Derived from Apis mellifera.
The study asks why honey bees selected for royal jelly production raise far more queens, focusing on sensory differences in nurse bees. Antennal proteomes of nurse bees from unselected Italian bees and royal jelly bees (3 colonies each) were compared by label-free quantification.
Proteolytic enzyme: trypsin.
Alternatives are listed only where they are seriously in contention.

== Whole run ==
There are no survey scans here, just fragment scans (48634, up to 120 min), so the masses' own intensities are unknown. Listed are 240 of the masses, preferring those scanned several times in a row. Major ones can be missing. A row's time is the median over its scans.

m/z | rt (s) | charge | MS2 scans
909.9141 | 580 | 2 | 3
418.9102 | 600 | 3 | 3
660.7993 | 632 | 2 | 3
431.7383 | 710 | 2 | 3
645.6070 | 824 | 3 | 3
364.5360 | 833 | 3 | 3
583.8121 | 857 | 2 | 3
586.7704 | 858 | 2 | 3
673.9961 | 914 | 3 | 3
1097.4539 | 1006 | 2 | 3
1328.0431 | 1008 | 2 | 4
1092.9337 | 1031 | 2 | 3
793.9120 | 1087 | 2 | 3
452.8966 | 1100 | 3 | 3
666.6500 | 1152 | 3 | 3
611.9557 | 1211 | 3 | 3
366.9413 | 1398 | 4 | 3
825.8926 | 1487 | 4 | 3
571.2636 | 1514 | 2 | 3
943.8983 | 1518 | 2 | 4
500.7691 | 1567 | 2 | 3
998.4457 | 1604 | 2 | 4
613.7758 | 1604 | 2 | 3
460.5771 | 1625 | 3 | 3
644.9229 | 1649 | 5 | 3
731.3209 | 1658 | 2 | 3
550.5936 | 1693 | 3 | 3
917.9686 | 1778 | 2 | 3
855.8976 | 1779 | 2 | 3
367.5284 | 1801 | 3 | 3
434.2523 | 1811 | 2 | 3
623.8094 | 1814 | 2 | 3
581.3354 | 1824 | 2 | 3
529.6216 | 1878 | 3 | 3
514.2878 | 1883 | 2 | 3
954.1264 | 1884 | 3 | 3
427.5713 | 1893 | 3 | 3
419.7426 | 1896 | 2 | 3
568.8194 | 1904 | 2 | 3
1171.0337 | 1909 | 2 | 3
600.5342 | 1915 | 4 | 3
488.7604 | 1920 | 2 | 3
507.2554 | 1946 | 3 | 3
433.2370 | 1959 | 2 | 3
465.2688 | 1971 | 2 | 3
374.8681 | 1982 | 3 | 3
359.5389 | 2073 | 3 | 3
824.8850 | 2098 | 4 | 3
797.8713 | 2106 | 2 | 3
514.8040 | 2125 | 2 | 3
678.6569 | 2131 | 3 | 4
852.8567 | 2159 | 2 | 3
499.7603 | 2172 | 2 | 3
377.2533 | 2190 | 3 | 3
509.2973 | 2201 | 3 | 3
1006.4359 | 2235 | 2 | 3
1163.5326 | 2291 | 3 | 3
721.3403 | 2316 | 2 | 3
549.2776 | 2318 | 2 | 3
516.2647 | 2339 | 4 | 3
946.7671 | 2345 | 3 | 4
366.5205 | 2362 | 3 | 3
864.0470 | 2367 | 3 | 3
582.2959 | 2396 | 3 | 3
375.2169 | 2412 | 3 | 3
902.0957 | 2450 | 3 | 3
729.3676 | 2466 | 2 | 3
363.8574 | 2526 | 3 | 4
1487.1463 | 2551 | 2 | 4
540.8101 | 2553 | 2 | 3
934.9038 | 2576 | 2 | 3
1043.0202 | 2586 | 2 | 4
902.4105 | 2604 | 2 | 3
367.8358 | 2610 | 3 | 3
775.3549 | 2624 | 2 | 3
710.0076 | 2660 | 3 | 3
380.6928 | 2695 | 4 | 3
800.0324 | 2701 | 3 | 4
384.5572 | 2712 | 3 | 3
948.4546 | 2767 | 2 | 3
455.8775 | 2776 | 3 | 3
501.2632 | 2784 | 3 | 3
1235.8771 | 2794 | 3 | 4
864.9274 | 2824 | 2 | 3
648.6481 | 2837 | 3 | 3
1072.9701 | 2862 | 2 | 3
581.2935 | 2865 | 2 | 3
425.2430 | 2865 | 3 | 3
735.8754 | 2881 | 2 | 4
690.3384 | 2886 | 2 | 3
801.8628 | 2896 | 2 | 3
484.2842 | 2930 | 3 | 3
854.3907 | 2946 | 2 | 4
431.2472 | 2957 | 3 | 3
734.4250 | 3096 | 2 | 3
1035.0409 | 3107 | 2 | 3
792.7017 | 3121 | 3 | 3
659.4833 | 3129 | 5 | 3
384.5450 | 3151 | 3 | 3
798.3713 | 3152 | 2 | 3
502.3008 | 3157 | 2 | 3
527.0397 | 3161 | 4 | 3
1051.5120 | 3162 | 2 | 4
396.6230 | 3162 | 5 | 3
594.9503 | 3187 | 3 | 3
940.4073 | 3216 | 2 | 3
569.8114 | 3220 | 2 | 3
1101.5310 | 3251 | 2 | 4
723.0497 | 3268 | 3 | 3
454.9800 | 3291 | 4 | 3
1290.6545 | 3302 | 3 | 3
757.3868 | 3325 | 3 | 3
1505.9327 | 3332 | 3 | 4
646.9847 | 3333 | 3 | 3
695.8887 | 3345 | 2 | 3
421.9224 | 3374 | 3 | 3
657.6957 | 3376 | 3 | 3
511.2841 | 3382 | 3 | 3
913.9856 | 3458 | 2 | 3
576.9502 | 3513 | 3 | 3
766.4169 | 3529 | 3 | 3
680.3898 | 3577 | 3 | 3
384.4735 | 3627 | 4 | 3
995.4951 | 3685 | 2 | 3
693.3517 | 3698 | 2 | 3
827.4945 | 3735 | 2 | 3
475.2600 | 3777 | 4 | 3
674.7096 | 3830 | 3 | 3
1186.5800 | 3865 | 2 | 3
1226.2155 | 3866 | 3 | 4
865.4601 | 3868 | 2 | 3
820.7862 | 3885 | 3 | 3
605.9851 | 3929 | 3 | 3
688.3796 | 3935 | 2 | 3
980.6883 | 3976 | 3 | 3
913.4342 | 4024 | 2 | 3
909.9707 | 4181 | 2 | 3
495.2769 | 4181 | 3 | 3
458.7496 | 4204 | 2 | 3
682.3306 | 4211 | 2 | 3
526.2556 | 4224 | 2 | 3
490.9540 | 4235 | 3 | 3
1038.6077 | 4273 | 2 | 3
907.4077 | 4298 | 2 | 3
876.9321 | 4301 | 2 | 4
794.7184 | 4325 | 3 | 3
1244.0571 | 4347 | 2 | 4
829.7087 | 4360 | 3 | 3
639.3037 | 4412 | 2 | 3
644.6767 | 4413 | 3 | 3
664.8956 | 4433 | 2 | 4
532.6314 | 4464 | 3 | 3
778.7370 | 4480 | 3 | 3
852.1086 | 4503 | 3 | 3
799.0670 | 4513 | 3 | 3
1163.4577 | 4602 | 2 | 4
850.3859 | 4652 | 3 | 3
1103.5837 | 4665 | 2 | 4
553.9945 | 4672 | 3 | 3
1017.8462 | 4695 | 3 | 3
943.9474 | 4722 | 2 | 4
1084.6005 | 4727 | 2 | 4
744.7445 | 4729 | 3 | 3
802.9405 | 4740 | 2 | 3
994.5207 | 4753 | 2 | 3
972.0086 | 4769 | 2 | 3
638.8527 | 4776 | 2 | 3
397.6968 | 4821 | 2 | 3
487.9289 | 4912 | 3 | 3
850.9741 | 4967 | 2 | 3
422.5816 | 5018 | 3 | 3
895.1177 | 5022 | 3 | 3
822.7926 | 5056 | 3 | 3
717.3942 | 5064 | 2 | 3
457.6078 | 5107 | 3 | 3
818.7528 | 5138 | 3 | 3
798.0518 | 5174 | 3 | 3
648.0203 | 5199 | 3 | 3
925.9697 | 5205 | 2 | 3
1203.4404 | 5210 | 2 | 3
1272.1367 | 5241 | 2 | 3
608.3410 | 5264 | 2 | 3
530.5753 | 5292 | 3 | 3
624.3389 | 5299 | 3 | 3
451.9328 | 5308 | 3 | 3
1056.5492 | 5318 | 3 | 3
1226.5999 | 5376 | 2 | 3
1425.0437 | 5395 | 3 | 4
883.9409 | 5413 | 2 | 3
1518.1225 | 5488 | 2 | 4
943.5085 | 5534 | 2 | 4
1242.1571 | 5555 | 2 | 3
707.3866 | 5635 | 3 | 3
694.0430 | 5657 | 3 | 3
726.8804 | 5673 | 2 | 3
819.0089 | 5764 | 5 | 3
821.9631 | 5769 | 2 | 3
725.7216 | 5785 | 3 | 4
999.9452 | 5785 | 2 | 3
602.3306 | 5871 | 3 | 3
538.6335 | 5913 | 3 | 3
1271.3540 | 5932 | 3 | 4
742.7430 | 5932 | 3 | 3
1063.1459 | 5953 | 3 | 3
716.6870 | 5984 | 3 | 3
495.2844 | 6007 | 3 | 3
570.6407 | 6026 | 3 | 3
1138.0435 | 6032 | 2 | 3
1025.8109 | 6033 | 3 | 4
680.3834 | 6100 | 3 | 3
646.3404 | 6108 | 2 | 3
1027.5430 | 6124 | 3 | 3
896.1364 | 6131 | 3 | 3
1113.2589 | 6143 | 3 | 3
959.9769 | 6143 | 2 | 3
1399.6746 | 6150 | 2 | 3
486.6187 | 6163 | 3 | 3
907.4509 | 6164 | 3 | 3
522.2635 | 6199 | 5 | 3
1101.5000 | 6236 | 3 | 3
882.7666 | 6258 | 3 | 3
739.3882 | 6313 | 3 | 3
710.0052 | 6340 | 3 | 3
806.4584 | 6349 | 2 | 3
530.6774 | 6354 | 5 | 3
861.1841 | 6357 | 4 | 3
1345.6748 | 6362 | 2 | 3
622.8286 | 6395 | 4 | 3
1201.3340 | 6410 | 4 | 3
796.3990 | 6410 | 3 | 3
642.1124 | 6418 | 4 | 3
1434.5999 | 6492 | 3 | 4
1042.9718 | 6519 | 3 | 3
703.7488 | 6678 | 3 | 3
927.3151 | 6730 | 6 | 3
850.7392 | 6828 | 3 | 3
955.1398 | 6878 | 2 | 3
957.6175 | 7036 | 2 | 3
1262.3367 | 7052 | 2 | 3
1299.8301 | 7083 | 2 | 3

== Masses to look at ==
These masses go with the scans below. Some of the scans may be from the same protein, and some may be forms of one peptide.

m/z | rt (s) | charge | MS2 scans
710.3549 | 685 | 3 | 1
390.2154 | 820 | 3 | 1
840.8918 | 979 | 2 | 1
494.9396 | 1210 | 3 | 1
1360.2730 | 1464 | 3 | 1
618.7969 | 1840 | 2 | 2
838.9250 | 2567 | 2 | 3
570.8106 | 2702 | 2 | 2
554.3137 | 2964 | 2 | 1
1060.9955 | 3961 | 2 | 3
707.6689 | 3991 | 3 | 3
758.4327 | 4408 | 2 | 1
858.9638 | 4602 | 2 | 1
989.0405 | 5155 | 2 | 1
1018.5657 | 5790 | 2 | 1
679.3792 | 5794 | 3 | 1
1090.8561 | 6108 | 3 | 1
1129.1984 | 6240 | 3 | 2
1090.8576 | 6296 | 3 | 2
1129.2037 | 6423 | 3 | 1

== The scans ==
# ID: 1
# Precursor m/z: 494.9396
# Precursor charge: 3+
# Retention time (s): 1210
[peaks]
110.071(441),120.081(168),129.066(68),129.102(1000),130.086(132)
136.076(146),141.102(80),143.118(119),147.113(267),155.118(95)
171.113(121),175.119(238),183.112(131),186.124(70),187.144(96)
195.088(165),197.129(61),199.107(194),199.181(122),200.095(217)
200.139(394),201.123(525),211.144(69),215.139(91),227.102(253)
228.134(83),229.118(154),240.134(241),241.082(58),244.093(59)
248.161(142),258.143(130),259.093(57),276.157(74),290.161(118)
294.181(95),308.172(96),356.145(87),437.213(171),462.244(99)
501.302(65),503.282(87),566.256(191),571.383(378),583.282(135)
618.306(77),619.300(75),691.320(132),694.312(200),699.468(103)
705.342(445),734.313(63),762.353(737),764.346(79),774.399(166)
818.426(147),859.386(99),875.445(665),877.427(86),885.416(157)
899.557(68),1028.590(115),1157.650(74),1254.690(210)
Match: VEPEEAEKPLLTK
Probability correct: 99%
Could also be: none
Peak labels:
- 147.113: y_1
- 248.161: y_2
- 571.383: y_5
- 699.468: y_6
- 899.557: y_8
- 1028.590: y_9
- 1157.650: y_10
- 1254.690: y_11
- 229.118: b_2
- 129.102: y_1-H2O
- 130.086: y_1-NH3
- 566.256: b_5-H2O
- 201.123: a_2
- 356.145: internal EPE

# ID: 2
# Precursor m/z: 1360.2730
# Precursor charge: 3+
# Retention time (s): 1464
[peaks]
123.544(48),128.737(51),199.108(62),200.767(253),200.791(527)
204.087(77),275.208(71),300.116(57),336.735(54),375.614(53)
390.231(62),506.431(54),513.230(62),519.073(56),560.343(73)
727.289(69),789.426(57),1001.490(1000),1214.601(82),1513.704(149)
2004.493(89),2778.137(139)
Match: SDGPPSSESTPNSTPTPTPAPTNDETPSDNVPDNDAVDKK
Probability correct: 60%
Could also be: other [40%]
Peak labels:
- 275.208: y_2
- 390.231: y_3
- 560.343: y_5
- 789.426: y_7
- 1001.490: y_9
- 1214.601: y_11
- 1513.704: y_14
- 199.108: internal TP
- 300.116: internal PSD
- 513.230: internal PSDNV

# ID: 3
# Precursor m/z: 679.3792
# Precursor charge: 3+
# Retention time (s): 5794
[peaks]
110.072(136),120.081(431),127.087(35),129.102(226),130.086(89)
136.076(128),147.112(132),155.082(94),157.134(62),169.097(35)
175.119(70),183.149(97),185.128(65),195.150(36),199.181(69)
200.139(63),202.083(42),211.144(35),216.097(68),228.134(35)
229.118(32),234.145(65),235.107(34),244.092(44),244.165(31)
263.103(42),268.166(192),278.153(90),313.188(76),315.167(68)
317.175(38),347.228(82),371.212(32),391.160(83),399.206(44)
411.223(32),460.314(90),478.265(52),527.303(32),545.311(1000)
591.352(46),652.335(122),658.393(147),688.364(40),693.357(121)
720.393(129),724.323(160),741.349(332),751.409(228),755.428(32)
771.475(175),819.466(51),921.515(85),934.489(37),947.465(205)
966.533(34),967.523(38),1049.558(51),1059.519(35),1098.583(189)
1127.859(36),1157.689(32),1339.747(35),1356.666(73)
Match: IAQANENPLSNLLIPGLMK
Probability correct: 90%
Could also be: none
Peak labels:
- 147.112: y_1
- 278.153: y_2
- 545.311: y_5
- 658.393: y_6
- 771.475: y_7
- 185.128: b_2
- 313.188: b_3
- 741.349: b_7
- 129.102: y_1-H2O
- 130.086: y_1-NH3
- 591.352: y_11-NH3 2+
- 724.323: b_7-NH3
- 157.134: a_2
- 268.166: internal IPG
- 315.167: internal LSN
- 399.206: internal PGLM

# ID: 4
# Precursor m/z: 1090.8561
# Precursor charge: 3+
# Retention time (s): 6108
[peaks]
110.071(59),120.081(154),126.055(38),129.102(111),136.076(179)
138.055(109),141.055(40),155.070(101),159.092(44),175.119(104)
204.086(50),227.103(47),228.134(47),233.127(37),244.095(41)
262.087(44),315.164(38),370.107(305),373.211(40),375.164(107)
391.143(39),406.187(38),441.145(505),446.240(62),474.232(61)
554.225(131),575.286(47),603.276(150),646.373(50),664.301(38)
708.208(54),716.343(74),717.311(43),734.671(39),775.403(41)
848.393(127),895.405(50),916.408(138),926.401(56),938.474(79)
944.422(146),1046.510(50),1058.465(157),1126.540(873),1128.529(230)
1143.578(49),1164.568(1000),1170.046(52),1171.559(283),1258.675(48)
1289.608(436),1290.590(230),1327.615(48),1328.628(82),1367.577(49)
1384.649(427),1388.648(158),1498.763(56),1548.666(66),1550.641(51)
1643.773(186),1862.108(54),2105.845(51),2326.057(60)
Match: VQPSHSVC(cam)YIPYGGVEIGYPEYEIMVQR
Probability correct: 90%
Could also be: none
Peak labels:
- 175.119: y_1
- 646.373: y_5
- 775.403: y_6
- 938.474: y_7
- 1164.568: y_9
- 1327.615: y_10
- 1384.649: y_11
- 228.134: b_2
- 895.405: b_8
- 1058.465: b_9
- 1171.559: b_10
- 716.343: b_12 2+
- 375.164: internal PYGG
- 474.232: internal PYGGV
- 603.276: internal PYGGVE
- 110.071: immonium H
- 136.076: immonium Y

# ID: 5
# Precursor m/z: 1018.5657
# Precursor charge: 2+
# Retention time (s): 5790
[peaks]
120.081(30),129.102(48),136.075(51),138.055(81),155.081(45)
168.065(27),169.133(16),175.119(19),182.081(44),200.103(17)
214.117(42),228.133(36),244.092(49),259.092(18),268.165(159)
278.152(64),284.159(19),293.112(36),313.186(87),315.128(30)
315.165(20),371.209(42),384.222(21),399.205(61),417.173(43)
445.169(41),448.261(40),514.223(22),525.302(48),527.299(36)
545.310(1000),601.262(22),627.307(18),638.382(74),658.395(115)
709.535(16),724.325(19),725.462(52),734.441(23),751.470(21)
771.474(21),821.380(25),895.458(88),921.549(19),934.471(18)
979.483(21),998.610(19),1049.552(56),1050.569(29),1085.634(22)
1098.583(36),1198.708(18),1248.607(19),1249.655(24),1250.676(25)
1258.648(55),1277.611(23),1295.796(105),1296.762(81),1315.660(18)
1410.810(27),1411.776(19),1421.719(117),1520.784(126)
The same neutral mass as scan 3, at another charge and at about the same time. Recurring here: that scan's b_3, y_2, y_5, y_6 and y_7.
Match: IAQANENPLSNLLIPGLMK
Probability correct: 99%
Could also be: none
Peak labels:
- 278.152: y_2
- 448.261: y_4
- 545.310: y_5
- 658.395: y_6
- 771.474: y_7
- 998.610: y_9
- 1085.634: y_10
- 1198.708: y_11
- 313.186: b_3
- 384.222: b_4
- 627.307: b_6
- 129.102: y_1-H2O
- 724.325: b_7-NH3
- 821.380: b_8-NH3
- 934.471: b_9-NH3
- 1248.607: b_12-NH3
- 155.081: internal PG
- 200.103: internal AQ
- 228.133: internal NL
- 244.092: internal NE
- 268.165: internal IPG
- 315.128: internal ANE
- 315.165: internal LSN
- 399.205: internal PGLM
- 525.302: internal PLSNL
- 638.382: internal PLSNLL

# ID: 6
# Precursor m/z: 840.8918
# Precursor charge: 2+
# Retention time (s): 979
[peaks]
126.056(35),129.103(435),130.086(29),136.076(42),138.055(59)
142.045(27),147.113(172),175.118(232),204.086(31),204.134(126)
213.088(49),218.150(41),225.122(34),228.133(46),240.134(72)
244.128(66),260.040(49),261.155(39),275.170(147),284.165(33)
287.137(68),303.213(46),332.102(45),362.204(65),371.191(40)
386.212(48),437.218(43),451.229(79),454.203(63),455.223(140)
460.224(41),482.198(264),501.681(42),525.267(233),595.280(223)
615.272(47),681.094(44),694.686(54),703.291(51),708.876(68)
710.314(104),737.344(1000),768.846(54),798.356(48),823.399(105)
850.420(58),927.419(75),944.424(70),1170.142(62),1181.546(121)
Match: TDDKNEQIPDYSAGK
Probability correct: 99%
Could also be: none
Peak labels:
- 147.113: y_1
- 204.134: y_2
- 275.170: y_3
- 362.204: y_4
- 525.267: y_5
- 737.344: y_7
- 850.420: y_8
- 703.291: b_6
- 944.424: b_8
- 129.103: y_1-H2O
- 130.086: y_1-NH3
- 927.419: b_8-NH3
- 213.088: internal PD
- 244.128: internal DK
- 371.191: internal EQI
- 136.076: immonium Y

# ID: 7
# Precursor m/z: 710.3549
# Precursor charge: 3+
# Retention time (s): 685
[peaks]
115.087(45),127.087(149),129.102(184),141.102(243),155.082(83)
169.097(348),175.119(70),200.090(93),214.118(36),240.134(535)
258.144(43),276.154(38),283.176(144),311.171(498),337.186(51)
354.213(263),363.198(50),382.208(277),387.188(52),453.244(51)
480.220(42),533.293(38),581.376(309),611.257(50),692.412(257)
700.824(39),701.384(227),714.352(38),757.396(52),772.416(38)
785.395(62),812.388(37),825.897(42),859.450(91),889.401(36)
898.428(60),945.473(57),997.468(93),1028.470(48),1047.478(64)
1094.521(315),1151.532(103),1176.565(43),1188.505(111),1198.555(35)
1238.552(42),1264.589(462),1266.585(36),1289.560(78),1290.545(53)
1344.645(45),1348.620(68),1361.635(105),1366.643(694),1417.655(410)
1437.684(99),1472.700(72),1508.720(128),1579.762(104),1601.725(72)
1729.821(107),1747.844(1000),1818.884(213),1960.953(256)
Match: no reliable match

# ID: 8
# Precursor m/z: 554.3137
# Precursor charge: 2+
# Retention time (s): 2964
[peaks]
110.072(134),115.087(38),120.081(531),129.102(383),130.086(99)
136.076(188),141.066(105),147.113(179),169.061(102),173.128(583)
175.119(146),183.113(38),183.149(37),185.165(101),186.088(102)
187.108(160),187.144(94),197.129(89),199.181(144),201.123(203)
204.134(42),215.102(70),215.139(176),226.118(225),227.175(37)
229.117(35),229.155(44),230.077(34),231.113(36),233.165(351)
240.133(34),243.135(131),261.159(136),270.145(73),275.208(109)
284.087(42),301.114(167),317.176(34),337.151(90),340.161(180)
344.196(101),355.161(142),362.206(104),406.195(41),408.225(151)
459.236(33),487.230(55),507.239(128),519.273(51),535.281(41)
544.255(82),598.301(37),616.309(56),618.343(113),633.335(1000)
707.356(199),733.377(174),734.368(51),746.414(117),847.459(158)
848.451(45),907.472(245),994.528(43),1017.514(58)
Match: IFTLPQNFK
Probability correct: 99%
Could also be: none
Peak labels:
- 147.113: y_1
- 408.225: y_3
- 633.335: y_5
- 317.176: y_5 2+
- 746.414: y_6
- 847.459: y_7
- 994.528: y_8
- 261.159: b_2
- 362.206: b_3
- 129.102: y_1-H2O
- 130.086: y_1-NH3
- 616.309: y_5-NH3
- 344.196: b_3-H2O
- 233.165: a_2
- 340.161: internal PQN
- 487.230: internal PQNF
- 120.081: immonium F
Probable second peptide in the scan: ANDVIEGNIDVEDKK (3+), giving b_2 186.088, y_2 275.208, b_3 301.114, y_4 519.273, y_5 618.343, y_9 1017.514

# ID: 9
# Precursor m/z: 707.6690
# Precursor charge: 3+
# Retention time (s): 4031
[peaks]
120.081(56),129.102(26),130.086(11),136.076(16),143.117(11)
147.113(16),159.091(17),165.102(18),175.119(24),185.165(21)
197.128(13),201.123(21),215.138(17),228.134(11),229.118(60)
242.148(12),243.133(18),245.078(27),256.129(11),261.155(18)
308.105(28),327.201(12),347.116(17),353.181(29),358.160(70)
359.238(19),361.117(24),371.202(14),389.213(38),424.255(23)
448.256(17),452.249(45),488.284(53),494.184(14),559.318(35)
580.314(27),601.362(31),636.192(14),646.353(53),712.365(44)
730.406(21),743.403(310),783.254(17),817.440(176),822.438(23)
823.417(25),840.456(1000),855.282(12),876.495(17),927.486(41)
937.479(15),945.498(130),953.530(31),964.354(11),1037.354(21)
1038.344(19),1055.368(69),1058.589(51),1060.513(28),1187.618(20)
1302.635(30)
Match: FC(cam)WC(cam)EASGGIIPPSAVQGGK
Probability correct: 99%
Could also be: none
Peak labels:
- 147.113: y_1
- 261.155: y_3
- 389.213: y_4
- 488.284: y_5
- 559.318: y_6
- 646.353: y_7
- 743.403: y_8
- 840.456: y_9
- 953.530: y_10
- 308.105: b_2
- 494.184: b_3
- 783.254: b_5
- 1055.368: b_9
- 129.102: y_1-H2O
- 130.086: y_1-NH3
- 371.202: y_4-H2O
- 822.438: y_9-H2O
- 1037.354: b_9-H2O
- 228.134: internal VQ
- 256.129: internal PSA
- 347.116: internal C(cam)W
- 353.181: internal PPSA
- 361.117: internal C(cam)EA
- 452.249: internal PPSAV
- 636.192: internal C(cam)WC(cam)E
- 120.081: immonium F
- 159.091: immonium W

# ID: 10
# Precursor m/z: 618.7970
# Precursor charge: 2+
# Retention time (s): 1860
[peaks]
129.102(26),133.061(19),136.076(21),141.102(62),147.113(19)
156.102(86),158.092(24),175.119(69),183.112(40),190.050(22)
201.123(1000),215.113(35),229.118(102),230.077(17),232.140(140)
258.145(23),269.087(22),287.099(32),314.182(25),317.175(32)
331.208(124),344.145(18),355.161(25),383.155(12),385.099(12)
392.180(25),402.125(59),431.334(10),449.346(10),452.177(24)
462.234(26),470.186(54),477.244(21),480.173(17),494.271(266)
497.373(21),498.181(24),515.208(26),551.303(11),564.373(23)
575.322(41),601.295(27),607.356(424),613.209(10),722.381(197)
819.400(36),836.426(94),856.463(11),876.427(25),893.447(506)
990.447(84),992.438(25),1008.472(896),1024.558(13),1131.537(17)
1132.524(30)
Match: DIDGNDLYVGR
Probability correct: 99%
Could also be: none
Peak labels:
- 175.119: y_1
- 232.140: y_2
- 331.208: y_3
- 494.271: y_4
- 607.356: y_5
- 722.381: y_6
- 836.426: y_7
- 893.447: y_8
- 1008.472: y_9
- 229.118: b_2
- 344.145: b_3
- 515.208: b_5
- 158.092: y_1-NH3
- 215.113: y_2-NH3
- 314.182: y_3-NH3
- 477.244: y_4-NH3
- 819.400: y_7-NH3
- 876.427: y_8-NH3
- 383.155: b_4-H2O
- 498.181: b_5-NH3
- 613.209: b_6-NH3
- 201.123: a_2
- 230.077: internal ND
- 287.099: internal DGN
- 392.180: internal DLY
- 402.125: internal DGND
- 136.076: immonium Y

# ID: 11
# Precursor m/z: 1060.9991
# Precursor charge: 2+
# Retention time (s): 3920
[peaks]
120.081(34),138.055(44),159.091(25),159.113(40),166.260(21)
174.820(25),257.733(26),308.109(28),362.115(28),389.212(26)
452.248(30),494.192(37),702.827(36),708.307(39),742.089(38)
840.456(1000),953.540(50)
Same neutral mass as scan 9, at another charge, but 2 min earlier. Recurring here: scan 9's b_2, b_3, y_4, y_9 and y_10.
Match: FC(cam)WC(cam)EASGGIIPPSAVQGGK
Probability correct: 90%
Could also be: none
Peak labels:
- 389.212: y_4
- 840.456: y_9
- 953.540: y_10
- 308.109: b_2
- 494.192: b_3
- 452.248: internal PPSAV
- 120.081: immonium F
- 159.091: immonium W

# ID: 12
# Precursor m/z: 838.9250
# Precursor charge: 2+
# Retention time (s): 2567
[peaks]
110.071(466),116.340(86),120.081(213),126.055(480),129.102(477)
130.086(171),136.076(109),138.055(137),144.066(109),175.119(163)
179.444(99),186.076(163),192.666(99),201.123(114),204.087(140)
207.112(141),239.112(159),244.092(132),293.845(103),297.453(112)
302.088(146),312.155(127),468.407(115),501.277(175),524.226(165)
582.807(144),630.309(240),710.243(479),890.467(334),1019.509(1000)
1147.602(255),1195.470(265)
Match: LSEAEKEFIEGAPTR
Probability correct: 99%
Could also be: none
Peak labels:
- 175.119: y_1
- 501.277: y_5
- 630.309: y_6
- 890.467: y_8
- 1019.509: y_9
- 1147.602: y_10
- 201.123: b_2
- 312.155: b_3-H2O
- 120.081: immonium F

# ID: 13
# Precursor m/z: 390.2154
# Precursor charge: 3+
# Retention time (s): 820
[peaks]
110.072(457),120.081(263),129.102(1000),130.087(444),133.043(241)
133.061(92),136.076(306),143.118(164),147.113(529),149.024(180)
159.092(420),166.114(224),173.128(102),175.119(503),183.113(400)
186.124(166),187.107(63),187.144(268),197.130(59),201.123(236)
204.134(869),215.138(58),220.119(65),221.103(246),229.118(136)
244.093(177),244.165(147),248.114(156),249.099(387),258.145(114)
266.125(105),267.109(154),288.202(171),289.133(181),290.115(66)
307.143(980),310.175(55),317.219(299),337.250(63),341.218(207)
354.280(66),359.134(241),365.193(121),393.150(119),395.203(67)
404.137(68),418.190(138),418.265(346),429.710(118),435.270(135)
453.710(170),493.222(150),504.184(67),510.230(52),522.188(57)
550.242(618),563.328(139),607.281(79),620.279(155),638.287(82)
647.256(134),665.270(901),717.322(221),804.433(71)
Match: VQHEGSLTIGK
Probability correct: 99%
Could also be: none
Peak labels:
- 147.113: y_1
- 204.134: y_2
- 317.219: y_3
- 418.265: y_4
- 365.193: b_3
- 638.287: b_6
- 129.102: y_1-H2O
- 130.087: y_1-NH3
- 186.124: y_2-H2O
- 187.107: y_2-NH3
- 201.123: y_4-NH3 2+
- 620.279: b_6-H2O
- 258.145: internal GSL
- 110.072: immonium H

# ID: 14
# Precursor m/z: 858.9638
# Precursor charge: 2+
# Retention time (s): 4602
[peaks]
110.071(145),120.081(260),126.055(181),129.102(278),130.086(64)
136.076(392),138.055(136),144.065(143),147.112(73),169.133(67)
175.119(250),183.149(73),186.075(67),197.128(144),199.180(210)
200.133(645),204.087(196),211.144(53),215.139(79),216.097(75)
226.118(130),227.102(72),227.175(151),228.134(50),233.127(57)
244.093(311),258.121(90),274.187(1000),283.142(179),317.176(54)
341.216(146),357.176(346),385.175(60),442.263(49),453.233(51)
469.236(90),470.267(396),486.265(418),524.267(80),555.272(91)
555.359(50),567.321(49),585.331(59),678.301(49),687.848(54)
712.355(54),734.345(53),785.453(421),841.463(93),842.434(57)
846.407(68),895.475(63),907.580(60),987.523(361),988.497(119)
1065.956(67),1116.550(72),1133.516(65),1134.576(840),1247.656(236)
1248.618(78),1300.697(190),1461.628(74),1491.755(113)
Match: LINEIFSDTVVPDVR
Probability correct: 99%
Could also be: none
Peak labels:
- 175.119: y_1
- 274.187: y_2
- 486.265: y_4
- 585.331: y_5
- 785.453: y_7
- 987.523: y_9
- 1134.576: y_10
- 1247.656: y_11
- 227.175: b_2
- 341.216: b_3
- 470.267: b_4
- 469.236: y_4-NH3
- 567.321: y_5-H2O
- 1116.550: y_10-H2O
- 453.233: b_4-NH3
- 199.180: a_2
- 442.263: a_4
- 169.133: internal VP-CO
- 197.128: internal VP
- 216.097: internal NE-CO
- 228.134: internal IN
- 244.093: internal NE
- 357.176: internal INE
- 120.081: immonium F

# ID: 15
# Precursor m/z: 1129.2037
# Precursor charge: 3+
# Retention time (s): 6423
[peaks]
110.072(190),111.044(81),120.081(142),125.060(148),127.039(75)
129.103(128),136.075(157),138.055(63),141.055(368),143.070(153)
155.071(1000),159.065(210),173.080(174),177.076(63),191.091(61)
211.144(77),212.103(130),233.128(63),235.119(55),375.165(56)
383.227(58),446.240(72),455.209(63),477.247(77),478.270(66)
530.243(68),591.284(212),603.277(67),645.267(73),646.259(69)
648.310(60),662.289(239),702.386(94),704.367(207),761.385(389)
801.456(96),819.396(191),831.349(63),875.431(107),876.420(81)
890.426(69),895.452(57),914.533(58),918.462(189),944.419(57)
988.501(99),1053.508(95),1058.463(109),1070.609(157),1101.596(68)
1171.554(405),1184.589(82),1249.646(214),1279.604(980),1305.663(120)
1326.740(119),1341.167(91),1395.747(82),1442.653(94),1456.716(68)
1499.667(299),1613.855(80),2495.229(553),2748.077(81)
Against scan 4, the neutral mass is about 115.04 Da heavier. Recurring here: scan 4's b_9 and b_10. Shifted by that mass: scan 4's y_6 to 890.426 (y_7 here), y_7 to 1053.508 (y_8 here), y_9 to 1279.604 (y_10 here), y_10 to 1442.653 (y_11 here), y_11 to 1499.667 (y_12 here).
Match: VQPSHSVC(cam)YIPYGGVEIGYPEYEIMVQRD
Probability correct: 90%
Could also be: none
Peak labels:
- 648.310: y_5
- 761.385: y_6
- 890.426: y_7
- 1053.508: y_8
- 1279.604: y_10
- 1442.653: y_11
- 1499.667: y_12
- 1058.463: b_9
- 1171.554: b_10
- 375.165: internal PYGG
- 603.277: internal PYGGVE
- 110.072: immonium H
- 136.075: immonium Y

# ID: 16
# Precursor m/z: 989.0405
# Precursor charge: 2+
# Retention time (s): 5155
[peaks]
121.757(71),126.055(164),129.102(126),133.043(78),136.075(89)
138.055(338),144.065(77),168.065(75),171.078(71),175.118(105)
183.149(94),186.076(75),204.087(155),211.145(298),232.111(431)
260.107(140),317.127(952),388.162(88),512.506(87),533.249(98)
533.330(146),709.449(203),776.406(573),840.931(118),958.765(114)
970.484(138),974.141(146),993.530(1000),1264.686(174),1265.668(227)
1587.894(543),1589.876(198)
Match: unidentified

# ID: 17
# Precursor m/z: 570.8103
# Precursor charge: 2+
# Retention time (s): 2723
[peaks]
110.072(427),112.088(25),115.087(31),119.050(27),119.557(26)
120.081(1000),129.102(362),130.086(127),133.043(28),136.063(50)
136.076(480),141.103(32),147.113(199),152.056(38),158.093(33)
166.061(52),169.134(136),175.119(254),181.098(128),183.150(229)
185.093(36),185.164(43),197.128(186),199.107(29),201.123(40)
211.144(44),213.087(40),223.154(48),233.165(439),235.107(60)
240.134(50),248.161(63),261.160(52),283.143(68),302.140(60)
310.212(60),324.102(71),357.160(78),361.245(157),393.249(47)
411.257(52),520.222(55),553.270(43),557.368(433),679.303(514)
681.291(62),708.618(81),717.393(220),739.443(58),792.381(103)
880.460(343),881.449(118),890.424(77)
Match: LFYC(cam)PVLTK
Probability correct: 99%
Could also be: none
Peak labels:
- 147.113: y_1
- 248.161: y_2
- 361.245: y_3
- 557.368: y_5
- 717.393: y_6
- 880.460: y_7
- 261.160: b_2
- 129.102: y_1-H2O
- 130.086: y_1-NH3
- 233.165: a_2
- 169.134: internal PV-CO
- 197.128: internal PV
- 310.212: internal PVL
- 324.102: internal YC(cam)
- 357.160: internal C(cam)PV
- 411.257: internal PVLT
- 520.222: internal YC(cam)PV
- 120.081: immonium F
- 133.043: immonium C(cam)
- 136.076: immonium Y

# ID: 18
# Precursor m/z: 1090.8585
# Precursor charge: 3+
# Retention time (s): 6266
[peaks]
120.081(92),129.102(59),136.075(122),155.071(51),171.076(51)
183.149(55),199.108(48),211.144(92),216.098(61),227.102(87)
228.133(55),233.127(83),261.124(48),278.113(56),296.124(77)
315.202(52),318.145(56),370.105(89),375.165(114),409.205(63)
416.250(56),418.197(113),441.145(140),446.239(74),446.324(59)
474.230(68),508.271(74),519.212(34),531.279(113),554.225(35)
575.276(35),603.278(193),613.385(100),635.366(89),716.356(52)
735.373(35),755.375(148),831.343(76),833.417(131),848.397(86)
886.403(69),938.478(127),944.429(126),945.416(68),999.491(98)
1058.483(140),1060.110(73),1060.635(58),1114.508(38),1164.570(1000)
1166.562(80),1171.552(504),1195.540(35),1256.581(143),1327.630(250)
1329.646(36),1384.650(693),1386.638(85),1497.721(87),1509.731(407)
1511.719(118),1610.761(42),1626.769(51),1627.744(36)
The same precursor as scan 4, but 3 min later. Shared peaks include scan 4's b_2, b_9, b_10, y_7, y_9, y_10 and y_11.
Match: VQPSHSVC(cam)YIPYGGVEIGYPEYEIMVQR
Probability correct: 90%
Could also be: none
Peak labels:
- 938.478: y_7
- 1164.570: y_9
- 1327.630: y_10
- 1384.650: y_11
- 1497.721: y_12
- 1626.769: y_13
- 228.133: b_2
- 735.373: b_7
- 1058.483: b_9
- 1171.552: b_10
- 1627.744: b_15-NH3
- 183.149: internal IP-CO
- 199.108: internal PE-CO
- 211.144: internal IP
- 227.102: internal PE
- 233.127: internal PY-CO
- 261.124: internal PY
- 278.113: internal YGG
- 318.145: internal PYG
- 375.165: internal PYGG
- 474.230: internal PYGGV
- 603.278: internal PYGGVE
- 136.075: immonium Y
Probable second peptide in the scan: QSPLVTELSLYDVVNTPGVAADLSHMDTPAK (3+), giving b_2 216.098, y_3 315.202, y_4 416.250, y_5 531.279, y_8 886.403, y_9 999.491, y_10 1114.508, y_12 1256.581, y_15 1509.731

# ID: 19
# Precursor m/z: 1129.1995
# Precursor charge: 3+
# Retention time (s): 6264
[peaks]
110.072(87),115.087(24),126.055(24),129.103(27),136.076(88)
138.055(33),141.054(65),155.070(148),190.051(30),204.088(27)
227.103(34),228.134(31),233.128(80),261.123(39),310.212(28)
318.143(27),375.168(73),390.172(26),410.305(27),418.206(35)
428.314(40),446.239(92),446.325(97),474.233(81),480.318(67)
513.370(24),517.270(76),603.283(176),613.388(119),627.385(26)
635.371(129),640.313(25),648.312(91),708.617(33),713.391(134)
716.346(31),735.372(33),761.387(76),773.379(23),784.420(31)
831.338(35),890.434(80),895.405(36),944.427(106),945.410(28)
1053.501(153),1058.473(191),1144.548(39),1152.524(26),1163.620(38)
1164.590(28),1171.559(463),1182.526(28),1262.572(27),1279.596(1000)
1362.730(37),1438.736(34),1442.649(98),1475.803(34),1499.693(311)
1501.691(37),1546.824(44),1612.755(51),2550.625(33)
The same precursor as scan 15, but 3 min earlier. Shared peaks include scan 15's b_10, y_5, y_6, y_7, y_8, y_10, y_11 and y_12.
Match: VQPSHSVC(cam)YIPYGGVEIGYPEYEIMVQRD
Probability correct: 99%
Could also be: none
Peak labels:
- 418.206: y_3
- 517.270: y_4
- 648.312: y_5
- 761.387: y_6
- 890.434: y_7
- 1053.501: y_8
- 1182.526: y_9
- 1279.596: y_10
- 640.313: y_10 2+
- 1442.649: y_11
- 1499.693: y_12
- 1612.755: y_13
- 228.134: b_2
- 735.372: b_7
- 895.405: b_8
- 1058.473: b_9
- 1171.559: b_10
- 716.346: b_12 2+
- 1262.572: y_10-NH3
- 227.103: internal PE
- 233.128: internal PY-CO
- 261.123: internal PY
- 318.143: internal PYG
- 375.168: internal PYGG
- 474.233: internal PYGGV
- 110.072: immonium H
- 136.076: immonium Y

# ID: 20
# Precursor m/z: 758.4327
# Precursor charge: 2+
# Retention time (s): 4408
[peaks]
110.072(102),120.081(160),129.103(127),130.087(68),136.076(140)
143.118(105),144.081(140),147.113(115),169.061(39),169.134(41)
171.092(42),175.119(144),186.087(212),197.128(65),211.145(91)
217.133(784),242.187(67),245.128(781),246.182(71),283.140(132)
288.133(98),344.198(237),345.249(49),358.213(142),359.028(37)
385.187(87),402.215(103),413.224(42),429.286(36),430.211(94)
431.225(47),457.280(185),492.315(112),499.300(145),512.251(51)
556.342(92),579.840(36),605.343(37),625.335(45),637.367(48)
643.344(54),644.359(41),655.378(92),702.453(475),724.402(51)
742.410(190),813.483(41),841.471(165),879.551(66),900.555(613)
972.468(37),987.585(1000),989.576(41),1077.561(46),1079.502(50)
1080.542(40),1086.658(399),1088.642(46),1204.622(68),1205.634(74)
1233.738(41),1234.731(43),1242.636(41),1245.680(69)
Match: ANPFVSPTPLFVVK
Probability correct: 99%
Could also be: none
Peak labels:
- 147.113: y_1
- 246.182: y_2
- 345.249: y_3
- 492.315: y_4
- 702.453: y_6
- 900.555: y_8
- 987.585: y_9
- 1086.658: y_10
- 1233.738: y_11
- 186.087: b_2
- 283.140: b_3
- 430.211: b_4
- 129.103: y_1-H2O
- 130.087: y_1-NH3
- 169.061: b_2-NH3
- 512.251: b_5-NH3
- 402.215: a_4
- 211.145: internal PL
- 217.133: internal PF-CO
- 245.128: internal PF
- 344.198: internal PFV
- 358.213: internal PLF
- 457.280: internal PLFV
- 655.378: internal PTPLFV
- 120.081: immonium F

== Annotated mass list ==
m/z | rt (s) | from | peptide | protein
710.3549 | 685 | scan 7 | not assigned | -
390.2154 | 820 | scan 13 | VQHEGSLTIGK | Uncharacterized protein LOC412543 isoform X1 (A0A7M7R7L3)
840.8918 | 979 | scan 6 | TDDKNEQIPDYSAGK | E3 ubiquitin-protein ligase TRIP12 (A0A7M7SPA7)
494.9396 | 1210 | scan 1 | VEPEEAEKPLLTK | E3 ubiquitin-protein ligase TRIP12 (A0A7M7SPA7)
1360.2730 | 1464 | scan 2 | SDGPPSSESTPNSTPTPTPAPTNDETPSDNVPDNDAVDKK (uncertain) | SWI/SNF-related matrix-associated actin-dependent regulator of chromatin subfamily E member 1 (A0A7M7R5R3), if the peptide is right
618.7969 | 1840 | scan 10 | DIDGNDLYVGR | Uncharacterized protein LOC412543 isoform X1 (A0A7M7R7L3)
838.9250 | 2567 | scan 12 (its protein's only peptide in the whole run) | LSEAEKEFIEGAPTR | Lissencephaly-1 homolog (A0A7M7L413) (rests on one peptide)
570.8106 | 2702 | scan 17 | LFYC(cam)PVLTK | Exportin-1 (A0A7M7GZ26)
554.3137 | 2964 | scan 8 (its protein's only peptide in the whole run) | IFTLPQNFK | Persulfide dioxygenase ETHE1, mitochondrial (A0A7M7R4A0) (rests on one peptide)
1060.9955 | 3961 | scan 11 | FC(cam)WC(cam)EASGGIIPPSAVQGGK | Uncharacterized protein LOC412543 isoform X1 (A0A7M7R7L3)
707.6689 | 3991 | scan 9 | FC(cam)WC(cam)EASGGIIPPSAVQGGK | Uncharacterized protein LOC412543 isoform X1 (A0A7M7R7L3)
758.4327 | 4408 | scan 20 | ANPFVSPTPLFVVK | Exportin-1 (A0A7M7GZ26)
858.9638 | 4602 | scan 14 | LINEIFSDTVVPDVR | SWI/SNF-related matrix-associated actin-dependent regulator of chromatin subfamily E member 1 (A0A7M7R5R3)
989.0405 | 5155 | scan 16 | not assigned | -
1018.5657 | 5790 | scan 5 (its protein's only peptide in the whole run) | IAQANENPLSNLLIPGLMK | 26S proteasome non-ATPase regulatory subunit 5 (A0A7M7GJZ4) (rests on one peptide)
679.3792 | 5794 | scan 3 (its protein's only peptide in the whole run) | IAQANENPLSNLLIPGLMK | 26S proteasome non-ATPase regulatory subunit 5 (A0A7M7GJZ4) (rests on one peptide)
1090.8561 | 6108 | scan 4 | VQPSHSVC(cam)YIPYGGVEIGYPEYEIMVQR | Uncharacterized protein LOC412543 isoform X1 (A0A7M7R7L3)
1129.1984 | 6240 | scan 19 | VQPSHSVC(cam)YIPYGGVEIGYPEYEIMVQRD | Uncharacterized protein LOC412543 isoform X1 (A0A7M7R7L3)
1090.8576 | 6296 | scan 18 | VQPSHSVC(cam)YIPYGGVEIGYPEYEIMVQR | Uncharacterized protein LOC412543 isoform X1 (A0A7M7R7L3)
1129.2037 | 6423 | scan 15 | VQPSHSVC(cam)YIPYGGVEIGYPEYEIMVQRD | Uncharacterized protein LOC412543 isoform X1 (A0A7M7R7L3)

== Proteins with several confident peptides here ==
- Scans 1 and 6: 2 peptides of E3 ubiquitin-protein ligase TRIP12 (LOC411961, A0A7M7SPA7). These scans cover residues 543-557 and 2043-2055 of its 4153 residues.
- Scans 4, 9, 10, 11, 13, 15, 18 and 19: 5 peptides of Uncharacterized protein LOC412543 isoform X1 (412543, A0A7M7R7L3). These scans cover residues 306-336 and 408-447 of its 447 residues.
- Scans 17 and 20: 2 peptides of Exportin-1 (413018, A0A7M7GZ26). These scans cover residues 377-390 and 399-407 of its 1062 residues.